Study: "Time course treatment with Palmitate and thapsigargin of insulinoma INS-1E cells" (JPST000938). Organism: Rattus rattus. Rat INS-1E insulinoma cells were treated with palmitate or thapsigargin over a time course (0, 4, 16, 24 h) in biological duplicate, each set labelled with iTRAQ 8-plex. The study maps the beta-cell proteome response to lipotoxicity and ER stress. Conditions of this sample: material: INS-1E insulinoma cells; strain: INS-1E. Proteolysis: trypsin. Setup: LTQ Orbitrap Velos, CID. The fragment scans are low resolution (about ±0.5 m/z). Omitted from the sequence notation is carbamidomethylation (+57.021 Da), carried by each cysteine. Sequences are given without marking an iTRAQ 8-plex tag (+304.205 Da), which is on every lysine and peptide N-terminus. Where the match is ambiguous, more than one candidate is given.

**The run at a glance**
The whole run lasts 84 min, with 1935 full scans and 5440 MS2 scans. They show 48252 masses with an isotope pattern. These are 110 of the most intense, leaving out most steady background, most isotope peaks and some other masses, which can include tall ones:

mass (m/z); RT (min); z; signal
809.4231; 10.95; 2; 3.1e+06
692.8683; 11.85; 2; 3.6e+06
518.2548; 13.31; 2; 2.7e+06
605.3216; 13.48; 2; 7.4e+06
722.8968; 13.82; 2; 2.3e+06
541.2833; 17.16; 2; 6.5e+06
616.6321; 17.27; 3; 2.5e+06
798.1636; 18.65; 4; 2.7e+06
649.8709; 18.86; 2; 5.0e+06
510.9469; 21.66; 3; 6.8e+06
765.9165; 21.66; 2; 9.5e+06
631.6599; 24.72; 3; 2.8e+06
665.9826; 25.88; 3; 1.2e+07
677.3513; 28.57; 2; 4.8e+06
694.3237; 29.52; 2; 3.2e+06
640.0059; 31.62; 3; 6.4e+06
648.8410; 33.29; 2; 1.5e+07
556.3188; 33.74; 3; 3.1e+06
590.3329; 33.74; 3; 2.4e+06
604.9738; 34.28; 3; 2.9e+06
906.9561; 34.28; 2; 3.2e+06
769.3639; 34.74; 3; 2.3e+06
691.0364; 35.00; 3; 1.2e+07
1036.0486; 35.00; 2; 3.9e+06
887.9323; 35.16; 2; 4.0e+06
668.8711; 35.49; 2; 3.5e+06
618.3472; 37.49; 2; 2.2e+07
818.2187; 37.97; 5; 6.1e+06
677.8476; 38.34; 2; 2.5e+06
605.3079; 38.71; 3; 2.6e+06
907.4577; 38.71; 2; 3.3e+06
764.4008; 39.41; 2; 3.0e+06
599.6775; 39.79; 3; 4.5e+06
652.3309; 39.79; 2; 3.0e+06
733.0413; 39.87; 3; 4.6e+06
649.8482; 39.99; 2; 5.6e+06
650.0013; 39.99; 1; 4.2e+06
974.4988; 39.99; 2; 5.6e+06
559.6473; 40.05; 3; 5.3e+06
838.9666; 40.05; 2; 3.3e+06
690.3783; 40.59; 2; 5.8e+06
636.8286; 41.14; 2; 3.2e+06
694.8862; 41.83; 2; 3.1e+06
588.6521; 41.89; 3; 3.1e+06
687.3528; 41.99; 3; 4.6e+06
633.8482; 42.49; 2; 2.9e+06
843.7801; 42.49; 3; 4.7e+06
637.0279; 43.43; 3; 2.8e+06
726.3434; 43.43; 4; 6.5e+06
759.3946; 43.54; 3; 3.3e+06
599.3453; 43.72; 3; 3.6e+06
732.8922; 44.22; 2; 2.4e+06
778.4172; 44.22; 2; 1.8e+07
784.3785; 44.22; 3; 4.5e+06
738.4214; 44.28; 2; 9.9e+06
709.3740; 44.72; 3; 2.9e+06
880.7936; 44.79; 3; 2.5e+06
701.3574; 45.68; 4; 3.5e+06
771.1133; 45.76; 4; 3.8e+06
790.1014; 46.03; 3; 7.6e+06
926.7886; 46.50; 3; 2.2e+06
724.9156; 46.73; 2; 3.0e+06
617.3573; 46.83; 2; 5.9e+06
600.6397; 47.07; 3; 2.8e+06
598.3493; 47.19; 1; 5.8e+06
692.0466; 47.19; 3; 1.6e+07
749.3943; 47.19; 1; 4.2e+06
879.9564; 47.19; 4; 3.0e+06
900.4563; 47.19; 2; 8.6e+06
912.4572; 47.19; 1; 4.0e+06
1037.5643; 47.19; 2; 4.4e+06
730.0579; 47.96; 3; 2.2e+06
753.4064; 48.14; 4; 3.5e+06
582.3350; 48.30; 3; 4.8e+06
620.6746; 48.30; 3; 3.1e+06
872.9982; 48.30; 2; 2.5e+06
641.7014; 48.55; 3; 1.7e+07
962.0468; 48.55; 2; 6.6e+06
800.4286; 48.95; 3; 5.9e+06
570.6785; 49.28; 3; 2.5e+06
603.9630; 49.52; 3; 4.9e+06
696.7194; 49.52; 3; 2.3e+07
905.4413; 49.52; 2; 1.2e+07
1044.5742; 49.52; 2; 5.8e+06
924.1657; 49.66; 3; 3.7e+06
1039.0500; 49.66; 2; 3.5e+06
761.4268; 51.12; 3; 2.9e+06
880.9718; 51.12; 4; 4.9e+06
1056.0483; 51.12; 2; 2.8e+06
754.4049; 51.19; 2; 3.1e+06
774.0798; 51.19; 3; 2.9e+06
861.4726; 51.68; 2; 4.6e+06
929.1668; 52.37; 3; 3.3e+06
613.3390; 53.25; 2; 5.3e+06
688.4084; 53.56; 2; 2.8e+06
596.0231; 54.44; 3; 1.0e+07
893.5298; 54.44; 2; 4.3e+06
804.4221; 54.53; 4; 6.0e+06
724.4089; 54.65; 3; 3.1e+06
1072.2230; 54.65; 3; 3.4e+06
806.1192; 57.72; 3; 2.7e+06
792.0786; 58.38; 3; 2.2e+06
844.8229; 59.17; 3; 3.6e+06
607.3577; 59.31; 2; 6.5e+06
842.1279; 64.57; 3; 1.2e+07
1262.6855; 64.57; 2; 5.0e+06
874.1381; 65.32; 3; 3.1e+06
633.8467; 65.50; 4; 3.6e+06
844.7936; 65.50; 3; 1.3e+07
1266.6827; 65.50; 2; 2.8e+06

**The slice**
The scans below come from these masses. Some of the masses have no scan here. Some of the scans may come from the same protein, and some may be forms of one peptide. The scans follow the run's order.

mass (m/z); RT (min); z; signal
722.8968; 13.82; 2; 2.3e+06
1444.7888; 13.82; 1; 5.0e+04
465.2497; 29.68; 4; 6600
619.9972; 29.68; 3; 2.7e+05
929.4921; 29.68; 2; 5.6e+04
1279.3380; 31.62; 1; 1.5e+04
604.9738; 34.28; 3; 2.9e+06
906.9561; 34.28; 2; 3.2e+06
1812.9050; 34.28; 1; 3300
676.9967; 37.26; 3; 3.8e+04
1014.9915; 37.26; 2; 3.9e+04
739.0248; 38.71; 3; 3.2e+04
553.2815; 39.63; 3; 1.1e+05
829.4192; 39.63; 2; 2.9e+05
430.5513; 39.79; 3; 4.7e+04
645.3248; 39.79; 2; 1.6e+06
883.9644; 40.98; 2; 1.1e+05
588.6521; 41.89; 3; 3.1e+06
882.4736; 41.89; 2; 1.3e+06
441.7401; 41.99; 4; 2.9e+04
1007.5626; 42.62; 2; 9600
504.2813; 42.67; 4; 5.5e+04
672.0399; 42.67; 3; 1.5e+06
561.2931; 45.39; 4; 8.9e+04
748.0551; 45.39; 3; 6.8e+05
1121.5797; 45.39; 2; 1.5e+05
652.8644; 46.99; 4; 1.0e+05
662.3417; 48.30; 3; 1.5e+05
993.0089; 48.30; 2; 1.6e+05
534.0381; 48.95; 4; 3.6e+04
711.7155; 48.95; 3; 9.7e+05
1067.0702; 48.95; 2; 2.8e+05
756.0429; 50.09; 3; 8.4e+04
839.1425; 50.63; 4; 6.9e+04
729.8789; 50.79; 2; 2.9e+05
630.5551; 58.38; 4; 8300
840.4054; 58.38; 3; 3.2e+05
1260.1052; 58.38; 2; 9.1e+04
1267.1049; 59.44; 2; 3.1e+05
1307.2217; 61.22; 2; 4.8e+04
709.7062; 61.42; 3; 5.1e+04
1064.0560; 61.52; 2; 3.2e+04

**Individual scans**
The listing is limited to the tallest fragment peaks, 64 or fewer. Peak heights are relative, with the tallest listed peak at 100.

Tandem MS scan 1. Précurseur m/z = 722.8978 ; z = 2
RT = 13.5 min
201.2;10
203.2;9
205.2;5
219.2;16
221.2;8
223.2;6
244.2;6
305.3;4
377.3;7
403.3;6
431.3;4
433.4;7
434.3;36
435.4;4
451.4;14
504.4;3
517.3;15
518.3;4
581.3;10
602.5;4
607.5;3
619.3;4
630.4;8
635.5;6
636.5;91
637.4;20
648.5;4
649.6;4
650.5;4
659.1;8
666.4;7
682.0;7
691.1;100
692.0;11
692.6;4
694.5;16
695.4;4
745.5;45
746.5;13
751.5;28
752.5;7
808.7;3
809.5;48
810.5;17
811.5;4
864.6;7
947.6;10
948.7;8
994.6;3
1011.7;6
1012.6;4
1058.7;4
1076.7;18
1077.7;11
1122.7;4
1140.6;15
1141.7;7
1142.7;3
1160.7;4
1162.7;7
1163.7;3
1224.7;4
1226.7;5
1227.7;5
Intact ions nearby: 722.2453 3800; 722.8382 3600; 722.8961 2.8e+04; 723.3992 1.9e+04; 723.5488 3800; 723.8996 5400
Match: EM[Oxidation]LN[Deamidated]GQK (0.98)
Explained peaks: b1 at 434.3 | b1 13C at 435.4 | y1 at 451.4 | b2 at 581.3 | y3 at 636.5 | y3 13C at 637.4 | a3 at 666.4 | b3 at 694.5 | b3 13C at 695.4 | y4 at 751.5 | y4 13C at 752.5 | b4 at 809.5 | b4 13C at 810.5 | y5 at 864.6 | y6 at 1011.7 | y6 13C at 1012.6

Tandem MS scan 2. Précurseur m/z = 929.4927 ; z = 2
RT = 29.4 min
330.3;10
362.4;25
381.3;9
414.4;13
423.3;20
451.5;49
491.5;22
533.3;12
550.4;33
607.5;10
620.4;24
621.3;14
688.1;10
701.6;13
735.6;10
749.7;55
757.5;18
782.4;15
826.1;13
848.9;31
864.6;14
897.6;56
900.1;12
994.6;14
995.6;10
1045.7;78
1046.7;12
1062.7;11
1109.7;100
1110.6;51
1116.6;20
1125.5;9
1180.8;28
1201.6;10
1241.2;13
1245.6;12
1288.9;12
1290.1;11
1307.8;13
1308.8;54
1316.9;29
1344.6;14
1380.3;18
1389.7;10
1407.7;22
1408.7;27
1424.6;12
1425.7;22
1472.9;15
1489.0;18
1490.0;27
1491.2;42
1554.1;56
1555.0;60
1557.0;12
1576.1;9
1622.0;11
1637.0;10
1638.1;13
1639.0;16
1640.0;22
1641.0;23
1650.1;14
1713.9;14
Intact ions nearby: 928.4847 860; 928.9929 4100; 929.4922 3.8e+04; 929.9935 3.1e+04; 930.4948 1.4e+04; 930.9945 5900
Match: GEENLM[Oxidation]DAQVK (0.99)
Explained peaks: b1 at 362.4 | y1 at 451.5 | b2 at 491.5 | b3 at 620.4 | y4 at 749.7 | y5 at 864.6 | b6 at 994.6 | b6 13C at 995.6 | b7 at 1109.7 | b7 13C at 1110.6 | b8 at 1180.8 | b9 at 1308.8 | b10 at 1407.7

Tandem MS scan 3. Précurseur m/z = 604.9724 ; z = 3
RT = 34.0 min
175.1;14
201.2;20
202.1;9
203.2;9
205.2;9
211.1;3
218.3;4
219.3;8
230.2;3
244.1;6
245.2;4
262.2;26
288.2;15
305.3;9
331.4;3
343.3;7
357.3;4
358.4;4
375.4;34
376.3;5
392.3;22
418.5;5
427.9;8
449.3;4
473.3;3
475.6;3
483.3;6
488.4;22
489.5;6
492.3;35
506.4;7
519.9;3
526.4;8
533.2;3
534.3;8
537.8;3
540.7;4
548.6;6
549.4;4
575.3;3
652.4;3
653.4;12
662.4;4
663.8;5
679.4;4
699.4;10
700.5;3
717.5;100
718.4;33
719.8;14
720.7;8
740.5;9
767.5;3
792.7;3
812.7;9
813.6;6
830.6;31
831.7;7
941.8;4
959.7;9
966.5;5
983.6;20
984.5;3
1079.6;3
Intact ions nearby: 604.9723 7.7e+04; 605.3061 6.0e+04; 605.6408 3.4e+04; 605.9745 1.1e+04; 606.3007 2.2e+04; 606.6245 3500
Match: SGGM[Oxidation]SNELNN[Deamidated]IISR (0.85) or SGGM[Oxidation]SNELN[Deamidated]NIISR (0.15)
These differ only in where the modification sits.
Explained peaks, assuming the first: y1 at 175.1 | y2 at 262.2 | y3-18 at 357.3 | y3 at 375.4 | y3 13C at 376.3 | b1 at 392.3 | b2 at 449.3 | y4 at 488.4 | y4 13C at 489.5 | b7^2 at 492.3 | b3 at 506.4 | b4 at 653.4 | y6-18 at 699.4 | y6 at 717.5 | y6 13C at 718.4 | b11^2 at 719.8 | b5 at 740.5 | y7 at 830.6 | y7 13C at 831.7 | y8 at 959.7 | b7 at 983.6 | b7 13C at 984.5

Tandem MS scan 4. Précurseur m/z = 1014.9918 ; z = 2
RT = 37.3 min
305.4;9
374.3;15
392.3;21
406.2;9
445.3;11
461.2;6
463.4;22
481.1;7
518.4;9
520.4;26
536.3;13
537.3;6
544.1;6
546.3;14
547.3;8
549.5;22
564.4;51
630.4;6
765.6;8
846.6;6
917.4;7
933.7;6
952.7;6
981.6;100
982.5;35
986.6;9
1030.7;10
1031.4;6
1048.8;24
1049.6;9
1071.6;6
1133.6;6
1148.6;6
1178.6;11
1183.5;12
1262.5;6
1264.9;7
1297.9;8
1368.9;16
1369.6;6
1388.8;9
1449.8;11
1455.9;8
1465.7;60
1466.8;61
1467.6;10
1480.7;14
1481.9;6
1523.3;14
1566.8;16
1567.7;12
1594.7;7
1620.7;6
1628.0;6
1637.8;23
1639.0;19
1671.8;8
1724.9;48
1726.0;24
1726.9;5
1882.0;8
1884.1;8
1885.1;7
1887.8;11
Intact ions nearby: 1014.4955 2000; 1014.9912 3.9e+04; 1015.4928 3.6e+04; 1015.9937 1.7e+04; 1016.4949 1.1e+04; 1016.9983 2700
Match: SATPANSDSESENFLR (0.99)
Explained peaks: b1 at 392.3 | b2-18 at 445.3 | b2 at 463.4 | a3 at 536.3 | b3-18 at 546.3 | y4 at 549.5 | b3 at 564.4 | y6 at 765.6 | b6 at 846.6 | b7 at 933.7 | y8 at 981.6 | y8 13C at 982.5 | b8-18 at 1030.7 | b8-17 at 1031.4 | b8 at 1048.8 | b8 13C at 1049.6 | y10 at 1183.5 | b10 at 1264.9 | y11 at 1297.9 | y12 at 1368.9 | y13 at 1465.7 | y13 13C at 1466.8 | b12 at 1480.7 | y14 at 1566.8 | y14 13C at 1567.7 | b13 at 1594.7 | y15-17 at 1620.7 | y15 at 1637.8 | y15 13C at 1639.0 | b14-17 at 1724.9 | b14-17 13C at 1726.0

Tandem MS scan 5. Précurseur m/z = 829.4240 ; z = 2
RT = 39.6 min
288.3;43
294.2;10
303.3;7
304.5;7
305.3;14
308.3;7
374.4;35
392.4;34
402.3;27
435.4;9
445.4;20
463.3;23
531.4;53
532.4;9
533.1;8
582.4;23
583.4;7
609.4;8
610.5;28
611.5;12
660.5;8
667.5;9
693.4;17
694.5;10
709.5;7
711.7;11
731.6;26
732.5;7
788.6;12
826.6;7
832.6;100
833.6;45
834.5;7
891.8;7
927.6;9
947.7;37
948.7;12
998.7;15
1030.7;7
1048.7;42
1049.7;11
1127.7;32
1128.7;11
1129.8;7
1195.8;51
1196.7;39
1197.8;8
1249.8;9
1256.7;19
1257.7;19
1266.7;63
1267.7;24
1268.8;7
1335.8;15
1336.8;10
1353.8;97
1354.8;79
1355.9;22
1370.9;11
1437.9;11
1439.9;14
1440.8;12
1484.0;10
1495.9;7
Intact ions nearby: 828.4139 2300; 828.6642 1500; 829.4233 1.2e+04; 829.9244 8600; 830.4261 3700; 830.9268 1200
Match: SAFTDTAEENIR (0.90)
Explained peaks: y2 at 288.3 | b1 at 392.4 | y3 at 402.3 | a2 at 435.4 | b2-18 at 445.4 | b2 at 463.3 | y4 at 531.4 | y4 13C at 532.4 | a3 at 582.4 | b3 at 610.5 | b3 13C at 611.5 | y5 at 660.5 | b4-18 at 693.4 | b4-18 13C at 694.5 | b4 at 711.7 | y6 at 731.6 | y6 13C at 732.5 | b5 at 826.6 | y7 at 832.6 | y7 13C at 833.6 | b6 at 927.6 | y8 at 947.7 | y8 13C at 948.7 | b7 at 998.7 | y9-18 at 1030.7 | y9 at 1048.7 | y9 13C at 1049.7 | b8 at 1127.7 | b8 13C at 1128.7 | y10 at 1195.8 | y10 13C at 1196.7 | y11-17 at 1249.8 | b9 at 1256.7 | b9 13C at 1257.7 | y11 at 1266.7 | y11 13C at 1267.7 | b10-17 at 1353.8 | b10-17 13C at 1354.8 | b10 at 1370.9 | b11 at 1484.0

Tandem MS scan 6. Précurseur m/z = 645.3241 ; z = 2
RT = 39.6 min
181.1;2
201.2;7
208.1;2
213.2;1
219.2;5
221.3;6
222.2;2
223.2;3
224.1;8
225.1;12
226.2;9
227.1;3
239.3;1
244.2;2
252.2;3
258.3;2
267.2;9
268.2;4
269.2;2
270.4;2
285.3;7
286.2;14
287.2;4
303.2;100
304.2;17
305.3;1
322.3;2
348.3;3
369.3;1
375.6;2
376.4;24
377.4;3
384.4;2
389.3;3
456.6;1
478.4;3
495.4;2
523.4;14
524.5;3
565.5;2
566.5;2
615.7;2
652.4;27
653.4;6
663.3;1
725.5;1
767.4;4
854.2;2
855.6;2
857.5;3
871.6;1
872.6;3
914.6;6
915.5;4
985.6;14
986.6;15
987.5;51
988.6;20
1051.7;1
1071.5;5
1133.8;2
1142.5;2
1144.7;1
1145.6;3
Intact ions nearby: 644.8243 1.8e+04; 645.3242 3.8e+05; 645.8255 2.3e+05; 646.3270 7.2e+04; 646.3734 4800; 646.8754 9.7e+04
Match: AFDSFDQR (0.99)
Explained peaks: y2-18 at 285.3 | y2-17 at 286.2 | y2 at 303.2 | a1 at 348.3 | b1 at 376.4 | b1 13C at 377.4 | b2 at 523.4 | b2 13C at 524.5 | y5 at 652.4 | y5 13C at 653.4 | b4 at 725.5 | y6 at 767.4 | b5 at 872.6 | b6 at 987.5 | b6 13C at 988.6

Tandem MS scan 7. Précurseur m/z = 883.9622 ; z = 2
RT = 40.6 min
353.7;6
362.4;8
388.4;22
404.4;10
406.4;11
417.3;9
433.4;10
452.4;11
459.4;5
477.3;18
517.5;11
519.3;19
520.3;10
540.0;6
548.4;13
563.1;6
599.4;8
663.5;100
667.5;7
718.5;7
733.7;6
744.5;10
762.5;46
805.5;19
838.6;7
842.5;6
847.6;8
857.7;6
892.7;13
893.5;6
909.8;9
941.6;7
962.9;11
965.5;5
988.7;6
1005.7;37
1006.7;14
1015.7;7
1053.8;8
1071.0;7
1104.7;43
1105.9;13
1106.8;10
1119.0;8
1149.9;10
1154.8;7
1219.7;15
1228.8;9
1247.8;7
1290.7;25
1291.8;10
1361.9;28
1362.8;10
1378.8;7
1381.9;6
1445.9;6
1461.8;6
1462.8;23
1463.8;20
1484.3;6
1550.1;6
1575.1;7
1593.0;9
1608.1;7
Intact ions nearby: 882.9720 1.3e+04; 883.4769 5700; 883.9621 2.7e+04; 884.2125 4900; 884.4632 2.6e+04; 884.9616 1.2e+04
Match: TAADVLSSGANSVDR (0.99)
Explained peaks: b1 at 406.4 | b2 at 477.3 | b3 at 548.4 | b4 at 663.5 | y7 at 718.5 | b5-18 at 744.5 | b5 at 762.5 | y8 at 805.5 | a6 at 847.6 | b6-18 at 857.7 | y9 at 892.7 | y9 13C at 893.5 | b7 at 962.9 | y10-17 at 988.7 | y10 at 1005.7 | y10 13C at 1006.7 | y11 at 1104.7 | y12 at 1219.7 | y13 at 1290.7 | y14 or b12-17 at 1361.9 | b12 at 1378.8 | b14-18 at 1575.1 | b14 at 1593.0

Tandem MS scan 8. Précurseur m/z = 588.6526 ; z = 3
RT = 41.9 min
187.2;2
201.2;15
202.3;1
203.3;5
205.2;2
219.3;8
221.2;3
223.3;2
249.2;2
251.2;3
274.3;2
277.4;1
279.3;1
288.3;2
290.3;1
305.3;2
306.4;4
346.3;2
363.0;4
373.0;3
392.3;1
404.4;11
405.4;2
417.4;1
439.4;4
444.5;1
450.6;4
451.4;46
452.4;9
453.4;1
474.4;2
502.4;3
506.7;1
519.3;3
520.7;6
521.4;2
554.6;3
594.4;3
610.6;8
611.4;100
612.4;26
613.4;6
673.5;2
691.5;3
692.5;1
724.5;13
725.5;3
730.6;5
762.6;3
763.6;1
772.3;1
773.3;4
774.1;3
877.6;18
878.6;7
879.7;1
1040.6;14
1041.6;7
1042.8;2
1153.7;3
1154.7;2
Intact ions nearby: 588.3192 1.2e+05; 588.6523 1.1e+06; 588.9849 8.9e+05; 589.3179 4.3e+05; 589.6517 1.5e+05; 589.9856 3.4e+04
Match: VDATADYICK (0.99)
Explained peaks: y2^2 at 306.4 | y3^2 at 363.0 | b5-18^2 at 373.0 | b1 at 404.4 | b1 13C at 405.4 | b6^2 at 439.4 | y1 at 451.4 | y1 13C at 452.4 | b2 at 519.3 | y2-17 at 594.4 | y2 at 611.4 | y2 13C at 612.4 | b4 at 691.5 | b4 13C at 692.5 | y3 at 724.5 | y3 13C at 725.5 | b5 at 762.6 | b5 13C at 763.6 | b6 at 877.6 | b6 13C at 878.6 | b7 at 1040.6 | b7 13C at 1041.6 | b8 at 1153.7 | b8 13C at 1154.7

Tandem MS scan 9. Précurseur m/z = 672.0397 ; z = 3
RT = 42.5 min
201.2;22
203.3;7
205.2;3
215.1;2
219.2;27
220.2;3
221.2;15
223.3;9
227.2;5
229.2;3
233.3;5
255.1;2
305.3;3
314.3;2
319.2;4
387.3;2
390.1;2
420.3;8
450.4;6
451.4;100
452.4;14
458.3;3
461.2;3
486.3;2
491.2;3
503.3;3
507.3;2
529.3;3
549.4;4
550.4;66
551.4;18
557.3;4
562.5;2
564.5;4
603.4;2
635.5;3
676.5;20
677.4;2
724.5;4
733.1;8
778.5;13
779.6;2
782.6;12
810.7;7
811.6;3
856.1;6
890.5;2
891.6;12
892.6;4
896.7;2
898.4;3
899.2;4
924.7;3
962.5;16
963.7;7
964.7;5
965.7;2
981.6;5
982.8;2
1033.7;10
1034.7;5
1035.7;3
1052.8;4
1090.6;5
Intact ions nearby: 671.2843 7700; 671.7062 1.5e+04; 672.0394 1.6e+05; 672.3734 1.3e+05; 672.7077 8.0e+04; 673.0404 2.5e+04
Match: DSGVDIAAGNM[Oxidation]LVK (0.99)
Explained peaks: b1 at 420.3 | y1 at 451.4 | y1 13C at 452.4 | b2 at 507.3 | y2 at 550.4 | y2 13C at 551.4 | y8^2 at 562.5 | b3 at 564.5 | y10^2 or b11^2 at 676.5 | b12^2 at 733.1 | b5 at 778.5 | b5 13C at 779.6 | b13^2 at 782.6 | y4 at 810.7 | y4 13C at 811.6 | b6 at 891.6 | b6 13C at 892.6 | y5 at 924.7 | b7 at 962.5 | y6 at 981.6 | y6 13C at 982.8 | b8 at 1033.7 | b8 13C at 1034.7 | y7 at 1052.8 | b9 at 1090.6

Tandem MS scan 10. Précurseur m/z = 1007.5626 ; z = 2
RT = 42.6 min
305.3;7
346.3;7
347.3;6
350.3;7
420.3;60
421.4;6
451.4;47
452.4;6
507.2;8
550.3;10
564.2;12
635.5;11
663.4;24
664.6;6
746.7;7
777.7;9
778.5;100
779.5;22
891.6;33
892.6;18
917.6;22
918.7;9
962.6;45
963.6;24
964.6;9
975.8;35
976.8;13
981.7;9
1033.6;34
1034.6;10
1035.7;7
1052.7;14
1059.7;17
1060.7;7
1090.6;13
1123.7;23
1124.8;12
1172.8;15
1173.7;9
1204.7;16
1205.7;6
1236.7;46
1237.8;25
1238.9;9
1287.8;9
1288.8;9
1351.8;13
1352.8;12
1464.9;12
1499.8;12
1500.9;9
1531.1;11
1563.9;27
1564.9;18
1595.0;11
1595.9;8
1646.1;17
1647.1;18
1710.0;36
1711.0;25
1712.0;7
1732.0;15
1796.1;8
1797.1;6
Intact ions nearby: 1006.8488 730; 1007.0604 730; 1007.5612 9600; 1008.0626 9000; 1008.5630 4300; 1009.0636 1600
The same neutral mass as scan 9, in a different charge state and at about the same time. Recurring here: that scan's b6, b7, b8, b9, y1, y2, y6 and y7.
Match: DSGVDIAAGNM[Oxidation]LVK (0.90)
Explained peaks: b1 at 420.3 | b1 13C at 421.4 | y1 at 451.4 | y1 13C at 452.4 | b2 at 507.2 | y2 at 550.3 | b3 at 564.2 | a4 at 635.5 | b4 or y3 at 663.4 | b5 at 778.5 | b5 13C at 779.5 | b6 at 891.6 | b6 13C at 892.6 | b7 at 962.6 | y6 at 981.7 | b8 at 1033.6 | b8 13C at 1034.6 | y7 at 1052.7 | b9 at 1090.6 | y8 at 1123.7 | y8 13C at 1124.8 | b10 at 1204.7 | b10 13C at 1205.7 | y9 at 1236.7 | y9 13C at 1237.8 | y10 at 1351.8 | y10 13C at 1352.8 | b12 at 1464.9 | b13 at 1563.9 | b13 13C at 1564.9 | y13 at 1595.0 | y13 13C at 1595.9

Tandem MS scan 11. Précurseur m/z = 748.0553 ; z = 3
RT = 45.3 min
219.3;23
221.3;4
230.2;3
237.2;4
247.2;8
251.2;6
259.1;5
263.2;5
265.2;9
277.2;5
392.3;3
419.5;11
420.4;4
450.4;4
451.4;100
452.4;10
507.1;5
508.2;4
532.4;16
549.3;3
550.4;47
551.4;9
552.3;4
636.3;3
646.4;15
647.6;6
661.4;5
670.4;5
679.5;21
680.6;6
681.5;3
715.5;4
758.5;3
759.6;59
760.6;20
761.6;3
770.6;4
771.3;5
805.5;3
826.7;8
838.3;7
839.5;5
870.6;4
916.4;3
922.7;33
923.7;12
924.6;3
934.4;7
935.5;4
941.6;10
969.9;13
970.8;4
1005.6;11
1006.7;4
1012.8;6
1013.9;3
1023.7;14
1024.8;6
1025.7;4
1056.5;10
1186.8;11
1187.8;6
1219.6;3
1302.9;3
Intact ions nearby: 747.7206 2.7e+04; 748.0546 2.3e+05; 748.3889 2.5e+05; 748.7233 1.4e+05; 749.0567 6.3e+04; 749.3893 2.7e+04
Match: NINIYTYDDM[Oxidation]EVK (0.99)
Explained peaks: b1 at 419.5 | b1 13C at 420.4 | y1 at 451.4 | y1 13C at 452.4 | b2 at 532.4 | y2 at 550.4 | y2 13C at 551.4 | b3 at 646.4 | b3 13C at 647.6 | y3 at 679.5 | y3 13C at 680.6 | b4 at 759.6 | b4 13C at 760.6 | y4 at 826.7 | b5 at 922.7 | b5 13C at 923.7 | y5 at 941.6 | b6-18 at 1005.6 | b6-18 13C at 1006.7 | b6 at 1023.7 | b6 13C at 1024.8 | y6 at 1056.5 | b7 at 1186.8 | b7 13C at 1187.8

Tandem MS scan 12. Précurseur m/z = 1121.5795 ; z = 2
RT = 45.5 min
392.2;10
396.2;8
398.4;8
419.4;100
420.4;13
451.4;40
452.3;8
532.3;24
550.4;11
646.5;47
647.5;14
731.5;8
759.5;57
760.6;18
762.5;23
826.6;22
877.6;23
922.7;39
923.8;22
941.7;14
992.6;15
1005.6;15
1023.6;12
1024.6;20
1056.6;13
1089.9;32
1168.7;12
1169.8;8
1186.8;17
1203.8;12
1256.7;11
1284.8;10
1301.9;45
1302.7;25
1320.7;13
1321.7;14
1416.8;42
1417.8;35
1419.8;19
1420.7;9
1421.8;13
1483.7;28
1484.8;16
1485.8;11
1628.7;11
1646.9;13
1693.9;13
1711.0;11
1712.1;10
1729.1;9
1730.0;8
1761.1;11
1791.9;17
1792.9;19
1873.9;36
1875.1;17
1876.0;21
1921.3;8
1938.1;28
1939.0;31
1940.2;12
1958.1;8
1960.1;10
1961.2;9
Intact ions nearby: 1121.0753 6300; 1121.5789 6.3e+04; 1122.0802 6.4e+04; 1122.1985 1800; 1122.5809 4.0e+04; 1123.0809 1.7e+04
Same neutral mass as scan 11, in a different charge state and at about the same time. Recurring here: that scan's b5, b6, b7, y1, y2, y4, y5 and y6.
Match: NINIYTYDDM[Oxidation]EVK (0.99)
Explained peaks: b1 at 419.4 | b1 13C at 420.4 | y1 at 451.4 | y1 13C at 452.3 | b2 at 532.3 | y2 at 550.4 | b3 at 646.5 | b3 13C at 647.5 | a4 at 731.5 | b4 at 759.5 | b4 13C at 760.6 | y4 at 826.6 | b5 at 922.7 | b5 13C at 923.8 | y5 at 941.7 | b6 at 1023.6 | y6 at 1056.6 | b7-18 at 1168.7 | b7-18 13C at 1169.8 | b7 at 1186.8 | b8-17 at 1284.8 | b8 at 1301.9 | b8 13C at 1302.7 | y8 at 1320.7 | b9 at 1416.8 | b9 13C at 1417.8 | y9 at 1483.7 | y9 13C at 1484.8 | y11-17 at 1693.9 | y11 at 1711.0 | y11 13C at 1712.1 | b12 at 1791.9 | b12 13C at 1792.9

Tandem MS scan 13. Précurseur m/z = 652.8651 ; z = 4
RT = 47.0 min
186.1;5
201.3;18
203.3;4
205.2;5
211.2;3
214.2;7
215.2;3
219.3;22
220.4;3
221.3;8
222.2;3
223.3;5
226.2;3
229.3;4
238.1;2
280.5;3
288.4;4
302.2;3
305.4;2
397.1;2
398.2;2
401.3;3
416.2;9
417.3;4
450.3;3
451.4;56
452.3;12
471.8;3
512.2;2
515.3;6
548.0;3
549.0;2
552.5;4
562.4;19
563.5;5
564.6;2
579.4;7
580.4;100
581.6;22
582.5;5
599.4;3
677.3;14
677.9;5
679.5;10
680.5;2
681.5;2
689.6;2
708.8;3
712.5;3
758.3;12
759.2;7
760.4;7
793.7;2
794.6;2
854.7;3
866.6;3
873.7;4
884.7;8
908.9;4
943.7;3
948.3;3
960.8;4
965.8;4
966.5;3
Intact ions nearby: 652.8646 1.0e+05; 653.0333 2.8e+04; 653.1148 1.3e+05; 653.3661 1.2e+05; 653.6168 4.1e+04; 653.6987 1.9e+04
Match: unidentified

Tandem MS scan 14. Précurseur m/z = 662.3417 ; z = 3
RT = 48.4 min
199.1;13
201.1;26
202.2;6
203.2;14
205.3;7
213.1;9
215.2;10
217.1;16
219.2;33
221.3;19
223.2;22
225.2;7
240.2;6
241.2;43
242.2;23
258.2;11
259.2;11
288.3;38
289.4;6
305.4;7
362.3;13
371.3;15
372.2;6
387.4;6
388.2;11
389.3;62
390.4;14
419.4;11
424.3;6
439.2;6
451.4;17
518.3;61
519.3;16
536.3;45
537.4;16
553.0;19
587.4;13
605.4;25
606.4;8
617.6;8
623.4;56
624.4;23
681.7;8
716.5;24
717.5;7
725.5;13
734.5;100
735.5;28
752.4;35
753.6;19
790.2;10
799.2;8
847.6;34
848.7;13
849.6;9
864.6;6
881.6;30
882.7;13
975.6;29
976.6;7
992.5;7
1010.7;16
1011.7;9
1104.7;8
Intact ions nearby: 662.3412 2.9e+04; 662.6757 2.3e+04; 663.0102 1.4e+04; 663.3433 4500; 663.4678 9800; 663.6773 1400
Match: GGVSELQEEESFTLR (0.99)
Explained peaks: y2 at 288.3 | b1 at 362.3 | y3-18 at 371.3 | y3 at 389.3 | y3 13C at 390.4 | b2 at 419.4 | b6^2 at 424.3 | b3 at 518.3 | b3 13C at 519.3 | y4 at 536.3 | y4 13C at 537.4 | b8^2 at 553.0 | b4-18 at 587.4 | b4 at 605.4 | y5 at 623.4 | y5 13C at 624.4 | b5-18 or b11-18^2 at 716.5 | b11^2 or y12-18^2 at 725.5 | b5 or y12^2 at 734.5 | y6 at 752.4 | y6 13C at 753.6 | b12-18^2 at 790.2 | b12^2 at 799.2 | b6 at 847.6 | b6 13C at 848.7 | y7 at 881.6 | y7 13C at 882.7 | b7 at 975.6 | b7 13C at 976.6 | y8-18 at 992.5 | y8 at 1010.7 | y8 13C at 1011.7 | b8 at 1104.7

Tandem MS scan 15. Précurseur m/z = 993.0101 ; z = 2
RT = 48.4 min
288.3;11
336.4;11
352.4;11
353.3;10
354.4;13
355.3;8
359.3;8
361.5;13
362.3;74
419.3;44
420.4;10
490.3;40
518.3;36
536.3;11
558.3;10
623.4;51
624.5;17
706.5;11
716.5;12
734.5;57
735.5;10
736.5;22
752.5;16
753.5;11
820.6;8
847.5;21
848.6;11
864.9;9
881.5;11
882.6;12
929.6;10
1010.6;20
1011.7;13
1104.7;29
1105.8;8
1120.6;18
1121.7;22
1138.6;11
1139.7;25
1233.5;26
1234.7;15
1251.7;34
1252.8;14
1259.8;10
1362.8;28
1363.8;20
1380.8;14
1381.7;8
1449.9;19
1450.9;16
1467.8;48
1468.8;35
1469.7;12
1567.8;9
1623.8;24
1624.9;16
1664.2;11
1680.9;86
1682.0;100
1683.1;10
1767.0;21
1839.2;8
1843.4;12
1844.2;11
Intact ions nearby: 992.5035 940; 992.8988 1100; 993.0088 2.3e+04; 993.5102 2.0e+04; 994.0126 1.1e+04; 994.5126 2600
The same neutral mass as scan 14, in a different charge state and at about the same time. The peaks in common include scan 14's b6, b8, y2, y4, y5, y6, y7 and y8.
Match: GGVSELQEEESFTLR (0.99)
Explained peaks: y2 at 288.3 | b1 at 362.3 | b2 at 419.3 | b2 13C at 420.4 | a3 at 490.3 | b3 at 518.3 | y4 at 536.3 | y5 at 623.4 | y5 13C at 624.5 | a5 at 706.5 | b5-18 at 716.5 | b5 at 734.5 | b5 13C at 735.5 | y6 at 752.5 | b6 at 847.5 | b6 13C at 848.6 | y7 at 881.5 | y8 at 1010.6 | y8 13C at 1011.7 | b8 at 1104.7 | b8 13C at 1105.8 | y9-18 at 1120.6 | y9 at 1138.6 | y10 at 1251.7 | y10 13C at 1252.8 | b10 at 1362.8 | b10 13C at 1363.8 | y11 at 1380.8 | y11 13C at 1381.7 | b11 at 1449.9 | b11 13C at 1450.9 | y12 at 1467.8 | y12 13C at 1468.8 | y14 at 1623.8 | y14 13C at 1624.9 | b13-17 at 1680.9 | b13-17 13C at 1682.0

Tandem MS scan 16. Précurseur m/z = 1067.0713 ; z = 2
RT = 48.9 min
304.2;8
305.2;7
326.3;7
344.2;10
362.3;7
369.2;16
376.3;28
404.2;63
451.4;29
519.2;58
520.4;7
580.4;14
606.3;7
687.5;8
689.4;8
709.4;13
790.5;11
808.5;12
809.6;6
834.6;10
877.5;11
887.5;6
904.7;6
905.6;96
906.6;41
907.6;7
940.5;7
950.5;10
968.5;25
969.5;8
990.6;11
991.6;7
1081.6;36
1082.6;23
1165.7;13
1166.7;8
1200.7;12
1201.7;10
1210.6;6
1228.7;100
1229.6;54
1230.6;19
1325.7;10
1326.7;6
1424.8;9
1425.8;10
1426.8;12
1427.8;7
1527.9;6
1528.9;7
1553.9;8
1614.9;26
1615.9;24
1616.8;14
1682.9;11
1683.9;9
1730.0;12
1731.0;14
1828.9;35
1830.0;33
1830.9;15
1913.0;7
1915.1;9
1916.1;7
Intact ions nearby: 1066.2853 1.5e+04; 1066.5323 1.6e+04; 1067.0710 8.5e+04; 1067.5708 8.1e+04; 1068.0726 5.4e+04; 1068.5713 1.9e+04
Match: VDSTTCLFPVEEK (0.99)
Explained peaks: a1 at 376.3 | b1 at 404.2 | y1 at 451.4 | b2 at 519.2 | b2 13C at 520.4 | y2 at 580.4 | b3 at 606.3 | b4-18 at 689.4 | y3 at 709.4 | b5-18 or y4-18 at 790.5 | b5 or y4 at 808.5 | y5-18 at 887.5 | y5 at 905.6 | y5 13C at 906.6 | a6 at 940.5 | b6-18 at 950.5 | b6 at 968.5 | b6 13C at 969.5 | b7 at 1081.6 | b7 13C at 1082.6 | y7 at 1165.7 | y7 13C at 1166.7 | a8 at 1200.7 | b8-18 at 1210.6 | b8 at 1228.7 | b8 13C at 1229.6 | y8 or b9 at 1325.7 | b10 at 1424.8 | b10 13C at 1425.8 | y9 at 1426.8 | y9 13C at 1427.8 | y10 at 1527.9 | y10 13C at 1528.9 | b11 at 1553.9 | y11 at 1614.9 | y11 13C at 1615.9 | b12 at 1682.9 | b12 13C at 1683.9 | y12 at 1730.0 | y12 13C at 1731.0

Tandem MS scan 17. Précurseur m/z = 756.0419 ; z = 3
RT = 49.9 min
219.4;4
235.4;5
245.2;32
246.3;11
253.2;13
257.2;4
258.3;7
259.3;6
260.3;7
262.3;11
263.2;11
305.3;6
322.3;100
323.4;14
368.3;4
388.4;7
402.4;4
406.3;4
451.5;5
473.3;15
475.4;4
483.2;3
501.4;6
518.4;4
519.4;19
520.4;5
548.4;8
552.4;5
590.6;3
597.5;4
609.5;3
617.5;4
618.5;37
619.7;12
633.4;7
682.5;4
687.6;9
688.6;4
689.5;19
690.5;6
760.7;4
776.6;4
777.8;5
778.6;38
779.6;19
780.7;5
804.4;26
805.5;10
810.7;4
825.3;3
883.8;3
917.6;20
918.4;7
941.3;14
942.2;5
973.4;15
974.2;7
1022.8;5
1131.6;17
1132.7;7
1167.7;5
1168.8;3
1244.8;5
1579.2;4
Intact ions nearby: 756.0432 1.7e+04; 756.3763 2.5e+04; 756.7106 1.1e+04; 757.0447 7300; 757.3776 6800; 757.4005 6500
Match: TIVCPM[Oxidation]IDVIDHDDFR (0.99)
Explained peaks: y3^2 at 219.4 | y2-17 at 305.3 | y2 at 322.3 | b1 at 406.3 | b2-18 at 501.4 | b2 at 519.4 | b2 13C at 520.4 | y4 at 552.4 | a3 at 590.6 | b3 at 618.5 | b3 13C at 619.7 | y11-18^2 at 687.6 | y5 at 689.5 | y5 13C at 690.5 | b4 at 778.6 | b4 13C at 779.6 | y6 at 804.4 | y6 13C at 805.5 | y7 at 917.6 | y7 13C at 918.4 | b14^2 at 973.4 | b6 at 1022.8 | y9 at 1131.6 | y9 13C at 1132.7 | y10 at 1244.8

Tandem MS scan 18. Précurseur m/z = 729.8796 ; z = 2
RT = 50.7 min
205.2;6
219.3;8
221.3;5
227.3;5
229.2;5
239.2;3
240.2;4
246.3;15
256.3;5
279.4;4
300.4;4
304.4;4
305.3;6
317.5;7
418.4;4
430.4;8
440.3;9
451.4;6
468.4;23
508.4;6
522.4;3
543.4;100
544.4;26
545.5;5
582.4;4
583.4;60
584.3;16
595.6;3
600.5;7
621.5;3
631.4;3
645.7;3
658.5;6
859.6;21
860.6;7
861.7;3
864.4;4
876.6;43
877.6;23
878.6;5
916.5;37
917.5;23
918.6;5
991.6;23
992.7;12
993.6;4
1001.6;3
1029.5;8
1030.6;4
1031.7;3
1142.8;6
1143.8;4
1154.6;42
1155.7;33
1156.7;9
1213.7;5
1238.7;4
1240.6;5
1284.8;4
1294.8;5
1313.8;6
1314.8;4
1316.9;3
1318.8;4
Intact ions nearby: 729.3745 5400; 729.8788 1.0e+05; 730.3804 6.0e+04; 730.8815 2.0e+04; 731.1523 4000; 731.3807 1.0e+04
Match: YDW[Dioxidation]DLLAAR (0.90)
Explained peaks: y2-17 at 229.2 | y2 at 246.3 | y4 at 430.4 | a1 at 440.3 | b1 at 468.4 | y5 at 543.4 | y5 13C at 544.4 | b2 at 583.4 | b2 13C at 584.3 | y6 at 658.5 | y7-17 at 859.6 | y7-17 13C at 860.6 | y7 at 876.6 | y7 13C at 877.6 | b4 at 916.5 | b4 13C at 917.5 | y8 at 991.6 | y8 13C at 992.7 | a5 at 1001.6 | b5 at 1029.5 | b5 13C at 1030.6 | b6 at 1142.8 | b6 13C at 1143.8 | b7 at 1213.7 | b8 at 1284.8

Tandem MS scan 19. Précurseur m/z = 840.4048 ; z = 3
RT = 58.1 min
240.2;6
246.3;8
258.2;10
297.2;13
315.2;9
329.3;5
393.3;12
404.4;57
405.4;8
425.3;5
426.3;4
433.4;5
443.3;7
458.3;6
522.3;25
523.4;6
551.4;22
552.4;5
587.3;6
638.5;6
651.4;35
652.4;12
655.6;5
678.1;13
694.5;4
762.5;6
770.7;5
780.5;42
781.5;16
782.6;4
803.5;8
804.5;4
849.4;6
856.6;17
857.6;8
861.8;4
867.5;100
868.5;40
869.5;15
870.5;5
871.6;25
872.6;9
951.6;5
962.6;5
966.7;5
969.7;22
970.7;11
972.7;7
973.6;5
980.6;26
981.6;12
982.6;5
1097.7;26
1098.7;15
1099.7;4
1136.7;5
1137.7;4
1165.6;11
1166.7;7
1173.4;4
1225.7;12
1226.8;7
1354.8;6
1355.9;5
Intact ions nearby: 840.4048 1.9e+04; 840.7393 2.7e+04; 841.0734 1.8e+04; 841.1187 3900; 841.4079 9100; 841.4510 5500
Match: VFSW[Dioxidation]LQQEGQLSEEEM[Oxidation]AR (0.90)
Explained peaks: y2 at 246.3 | y3 at 393.3 | b1 at 404.4 | b1 13C at 405.4 | y4 at 522.3 | y4 13C at 523.4 | b2 at 551.4 | b2 13C at 552.4 | b3 at 638.5 | y5 at 651.4 | y5 13C at 652.4 | b8^2 at 678.1 | y6-18 at 762.5 | b10^2 at 770.7 | y6 at 780.5 | y6 13C at 781.5 | y7-18 at 849.4 | b4 at 856.6 | b4 13C at 857.6 | y7 at 867.5 | y7 13C at 868.5 | b5-18 at 951.6 | y8-18 at 962.6 | b5 at 969.7 | b5 13C at 970.7 | y8 at 980.6 | y8 13C at 981.6 | b6 at 1097.7 | b6 13C at 1098.7 | y10 at 1165.6 | y10 13C at 1166.7 | b17^2 at 1173.4 | b7 at 1225.7 | b7 13C at 1226.8 | b8 at 1354.8 | b8 13C at 1355.9

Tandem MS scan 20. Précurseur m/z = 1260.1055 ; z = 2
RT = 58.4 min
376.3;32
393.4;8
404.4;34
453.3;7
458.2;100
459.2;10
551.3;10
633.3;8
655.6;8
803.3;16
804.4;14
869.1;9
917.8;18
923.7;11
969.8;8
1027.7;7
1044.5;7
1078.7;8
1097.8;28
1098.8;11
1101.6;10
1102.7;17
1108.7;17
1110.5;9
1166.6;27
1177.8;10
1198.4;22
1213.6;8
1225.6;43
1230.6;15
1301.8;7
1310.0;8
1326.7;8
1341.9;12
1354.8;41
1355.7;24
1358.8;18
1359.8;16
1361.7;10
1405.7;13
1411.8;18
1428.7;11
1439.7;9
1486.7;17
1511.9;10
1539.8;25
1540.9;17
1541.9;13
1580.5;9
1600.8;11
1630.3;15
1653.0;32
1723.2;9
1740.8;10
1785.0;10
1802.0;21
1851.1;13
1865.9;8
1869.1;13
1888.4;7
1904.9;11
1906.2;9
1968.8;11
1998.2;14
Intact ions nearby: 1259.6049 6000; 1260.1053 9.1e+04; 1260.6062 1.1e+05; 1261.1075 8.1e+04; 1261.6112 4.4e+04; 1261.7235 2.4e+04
Same neutral mass as scan 19, in a different charge state and at about the same time. The peaks in common include scan 19's b1, b5, b6, b7, b8 and y3.
Match: VFSW[Dioxidation]LQQEGQLSEEEM[Oxidation]AR (0.85)
Explained peaks: a1 at 376.3 | y3 at 393.4 | b1 at 404.4 | y5-18 at 633.3 | b5 at 969.8 | b6 at 1097.8 | b6 13C at 1098.8 | y9 at 1108.7 | b7 at 1225.6 | a8 at 1326.7 | b8 at 1354.8 | b8 13C at 1355.7 | y12-17 at 1405.7 | b9 at 1411.8 | a10 at 1511.9 | b10 at 1539.8 | b10 13C at 1540.9 | b11 at 1653.0 | b13-18 at 1851.1 | b13 at 1869.1 | y16 at 1968.8

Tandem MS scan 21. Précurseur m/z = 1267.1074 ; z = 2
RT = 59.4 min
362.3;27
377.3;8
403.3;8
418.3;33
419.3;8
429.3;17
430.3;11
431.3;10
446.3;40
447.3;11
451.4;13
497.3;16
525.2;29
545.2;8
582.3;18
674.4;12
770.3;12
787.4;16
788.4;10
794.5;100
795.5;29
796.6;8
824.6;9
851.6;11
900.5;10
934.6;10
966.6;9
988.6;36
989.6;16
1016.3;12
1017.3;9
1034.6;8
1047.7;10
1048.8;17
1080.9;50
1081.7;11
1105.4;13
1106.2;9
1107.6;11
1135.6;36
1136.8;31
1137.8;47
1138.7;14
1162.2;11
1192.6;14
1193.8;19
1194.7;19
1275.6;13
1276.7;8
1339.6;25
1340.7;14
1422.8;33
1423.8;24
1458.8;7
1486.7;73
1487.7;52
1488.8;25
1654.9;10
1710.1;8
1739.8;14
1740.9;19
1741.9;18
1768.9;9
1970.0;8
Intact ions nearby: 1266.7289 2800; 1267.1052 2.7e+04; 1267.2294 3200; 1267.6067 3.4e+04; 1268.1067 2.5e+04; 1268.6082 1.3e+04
Match: GYGPDGHFGM[Oxidation]FPANYVELIE (0.99)
Explained peaks: b1 at 362.3 | a2 at 497.3 | b2 at 525.2 | b3 at 582.3 | b5 at 794.5 | b5 13C at 795.5 | b15^2 at 966.6 | b7 at 988.6 | b7 13C at 989.6 | y9 at 1047.7 | b17^2 at 1080.9 | a8 at 1107.6 | b8 at 1135.6 | b8 13C at 1136.8 | b9 at 1192.6 | b19^2 at 1193.8 | y10 at 1194.7 | b10 at 1339.6 | b10 13C at 1340.7 | a11 at 1458.8 | b11 at 1486.7 | b11 13C at 1487.7 | b13 at 1654.9 | y15 at 1739.8 | a14 at 1740.9 | b14 at 1768.9

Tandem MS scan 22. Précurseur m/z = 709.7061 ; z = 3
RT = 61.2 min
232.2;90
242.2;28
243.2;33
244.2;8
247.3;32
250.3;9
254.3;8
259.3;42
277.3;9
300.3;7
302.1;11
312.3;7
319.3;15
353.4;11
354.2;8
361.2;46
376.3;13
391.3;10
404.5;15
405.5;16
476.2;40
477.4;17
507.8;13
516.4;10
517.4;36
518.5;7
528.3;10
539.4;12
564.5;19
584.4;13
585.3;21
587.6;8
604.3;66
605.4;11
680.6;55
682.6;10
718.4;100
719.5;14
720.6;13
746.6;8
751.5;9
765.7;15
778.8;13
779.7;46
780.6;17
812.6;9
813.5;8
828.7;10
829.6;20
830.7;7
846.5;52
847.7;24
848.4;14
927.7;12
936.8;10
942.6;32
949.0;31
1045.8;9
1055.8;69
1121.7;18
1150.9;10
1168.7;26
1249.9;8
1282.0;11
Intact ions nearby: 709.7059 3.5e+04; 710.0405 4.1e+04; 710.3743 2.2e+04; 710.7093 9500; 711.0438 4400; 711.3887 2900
Match: VLYVM[Oxidation]ELLQNQDEGR (0.99)
Explained peaks: y2 at 232.2 | y3 at 361.2 | a1 at 376.3 | b1 at 404.5 | y4 at 476.2 | y4 13C at 477.4 | b2 at 517.4 | b2 13C at 518.5 | b7^2 at 585.3 | y5 at 604.3 | y5 13C at 605.4 | b3 at 680.6 | y6 at 718.4 | y6 13C at 719.5 | b4 at 779.7 | b4 13C at 780.6 | y7 at 846.5 | y7 13C at 847.7 | b6 at 1055.8 | b7 at 1168.7

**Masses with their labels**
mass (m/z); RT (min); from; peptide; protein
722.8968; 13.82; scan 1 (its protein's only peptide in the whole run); EM[Oxidation]LN[Deamidated]GQK; Gpd1 (rests on one peptide)
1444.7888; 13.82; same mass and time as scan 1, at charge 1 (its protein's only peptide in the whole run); EM[Oxidation]LN[Deamidated]GQK; Gpd1 (rests on one peptide)
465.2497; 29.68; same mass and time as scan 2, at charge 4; GEENLM[Oxidation]DAQVK; Cct8
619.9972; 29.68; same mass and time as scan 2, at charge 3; GEENLM[Oxidation]DAQVK; Cct8
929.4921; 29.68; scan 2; GEENLM[Oxidation]DAQVK; Cct8
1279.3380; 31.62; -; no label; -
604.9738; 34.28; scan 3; SGGM[Oxidation]SNELNN[Deamidated]IISR (site uncertain); Acly
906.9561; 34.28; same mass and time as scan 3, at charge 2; SGGM[Oxidation]SNELNN[Deamidated]IISR (site uncertain); Acly
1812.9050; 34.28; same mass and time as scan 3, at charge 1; SGGM[Oxidation]SNELNN[Deamidated]IISR (site uncertain); Acly
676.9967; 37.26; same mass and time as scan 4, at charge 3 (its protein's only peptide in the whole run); SATPANSDSESENFLR; Atm (rests on one peptide)
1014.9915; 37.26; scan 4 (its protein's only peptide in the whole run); SATPANSDSESENFLR; Atm (rests on one peptide)
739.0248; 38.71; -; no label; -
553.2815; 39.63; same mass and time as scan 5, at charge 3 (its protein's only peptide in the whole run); SAFTDTAEENIR; Snx7 (rests on one peptide)
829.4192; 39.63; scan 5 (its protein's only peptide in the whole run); SAFTDTAEENIR; Snx7 (rests on one peptide)
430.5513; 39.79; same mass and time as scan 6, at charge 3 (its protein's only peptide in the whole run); AFDSFDQR; Habp4 (rests on one peptide)
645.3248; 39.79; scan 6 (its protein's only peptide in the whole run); AFDSFDQR; Habp4 (rests on one peptide)
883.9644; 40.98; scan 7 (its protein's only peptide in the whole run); TAADVLSSGANSVDR; Otud4 (rests on one peptide)
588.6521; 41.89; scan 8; VDATADYICK; Acly
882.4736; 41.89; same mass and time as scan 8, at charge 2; VDATADYICK; Acly
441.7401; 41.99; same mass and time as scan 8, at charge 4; VDATADYICK; Acly
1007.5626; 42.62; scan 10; DSGVDIAAGNM[Oxidation]LVK; Gart
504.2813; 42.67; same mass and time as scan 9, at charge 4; DSGVDIAAGNM[Oxidation]LVK; Gart
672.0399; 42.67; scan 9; DSGVDIAAGNM[Oxidation]LVK; Gart
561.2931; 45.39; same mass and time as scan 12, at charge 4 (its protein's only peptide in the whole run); NINIYTYDDM[Oxidation]EVK; Stmn2 (rests on one peptide)
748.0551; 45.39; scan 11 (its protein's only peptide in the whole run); NINIYTYDDM[Oxidation]EVK; Stmn2 (rests on one peptide)
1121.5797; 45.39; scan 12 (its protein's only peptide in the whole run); NINIYTYDDM[Oxidation]EVK; Stmn2 (rests on one peptide)
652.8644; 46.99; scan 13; no label; -
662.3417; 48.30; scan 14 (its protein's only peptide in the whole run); GGVSELQEEESFTLR; Llgl2 (rests on one peptide)
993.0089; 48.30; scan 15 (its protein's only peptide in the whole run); GGVSELQEEESFTLR; Llgl2 (rests on one peptide)
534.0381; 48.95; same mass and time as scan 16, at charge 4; VDSTTCLFPVEEK; Gfpt1
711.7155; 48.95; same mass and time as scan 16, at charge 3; VDSTTCLFPVEEK; Gfpt1
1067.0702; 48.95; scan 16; VDSTTCLFPVEEK; Gfpt1
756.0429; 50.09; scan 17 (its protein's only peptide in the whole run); TIVCPM[Oxidation]IDVIDHDDFR; Galnt10 (rests on one peptide)
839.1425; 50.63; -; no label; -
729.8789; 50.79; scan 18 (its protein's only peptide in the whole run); YDW[Dioxidation]DLLAAR; Eftud2 (rests on one peptide)
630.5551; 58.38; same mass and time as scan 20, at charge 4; VFSW[Dioxidation]LQQEGQLSEEEM[Oxidation]AR; Gart
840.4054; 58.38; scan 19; VFSW[Dioxidation]LQQEGQLSEEEM[Oxidation]AR; Gart
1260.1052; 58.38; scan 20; VFSW[Dioxidation]LQQEGQLSEEEM[Oxidation]AR; Gart
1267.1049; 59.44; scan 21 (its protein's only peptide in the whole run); GYGPDGHFGM[Oxidation]FPANYVELIE; Dbnl (rests on one peptide)
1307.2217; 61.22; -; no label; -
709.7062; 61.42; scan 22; VLYVM[Oxidation]ELLQNQDEGR; Edc4
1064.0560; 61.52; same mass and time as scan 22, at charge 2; VLYVM[Oxidation]ELLQNQDEGR; Edc4

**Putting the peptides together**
- Scans 3 and 8: 2 peptides of ATP-citrate synthase (Acly, P16638, Rattus norvegicus). These scans cover residues 221-230 and 662-675 of its 1100 residues.
- Scans 9, 10, 19 and 20: 2 peptides of Trifunctional purine biosynthetic protein adenosine-3 (Gart, A6JLG8, Rattus norvegicus). These scans cover residues 439-452 and 712-729 of its 1010 residues.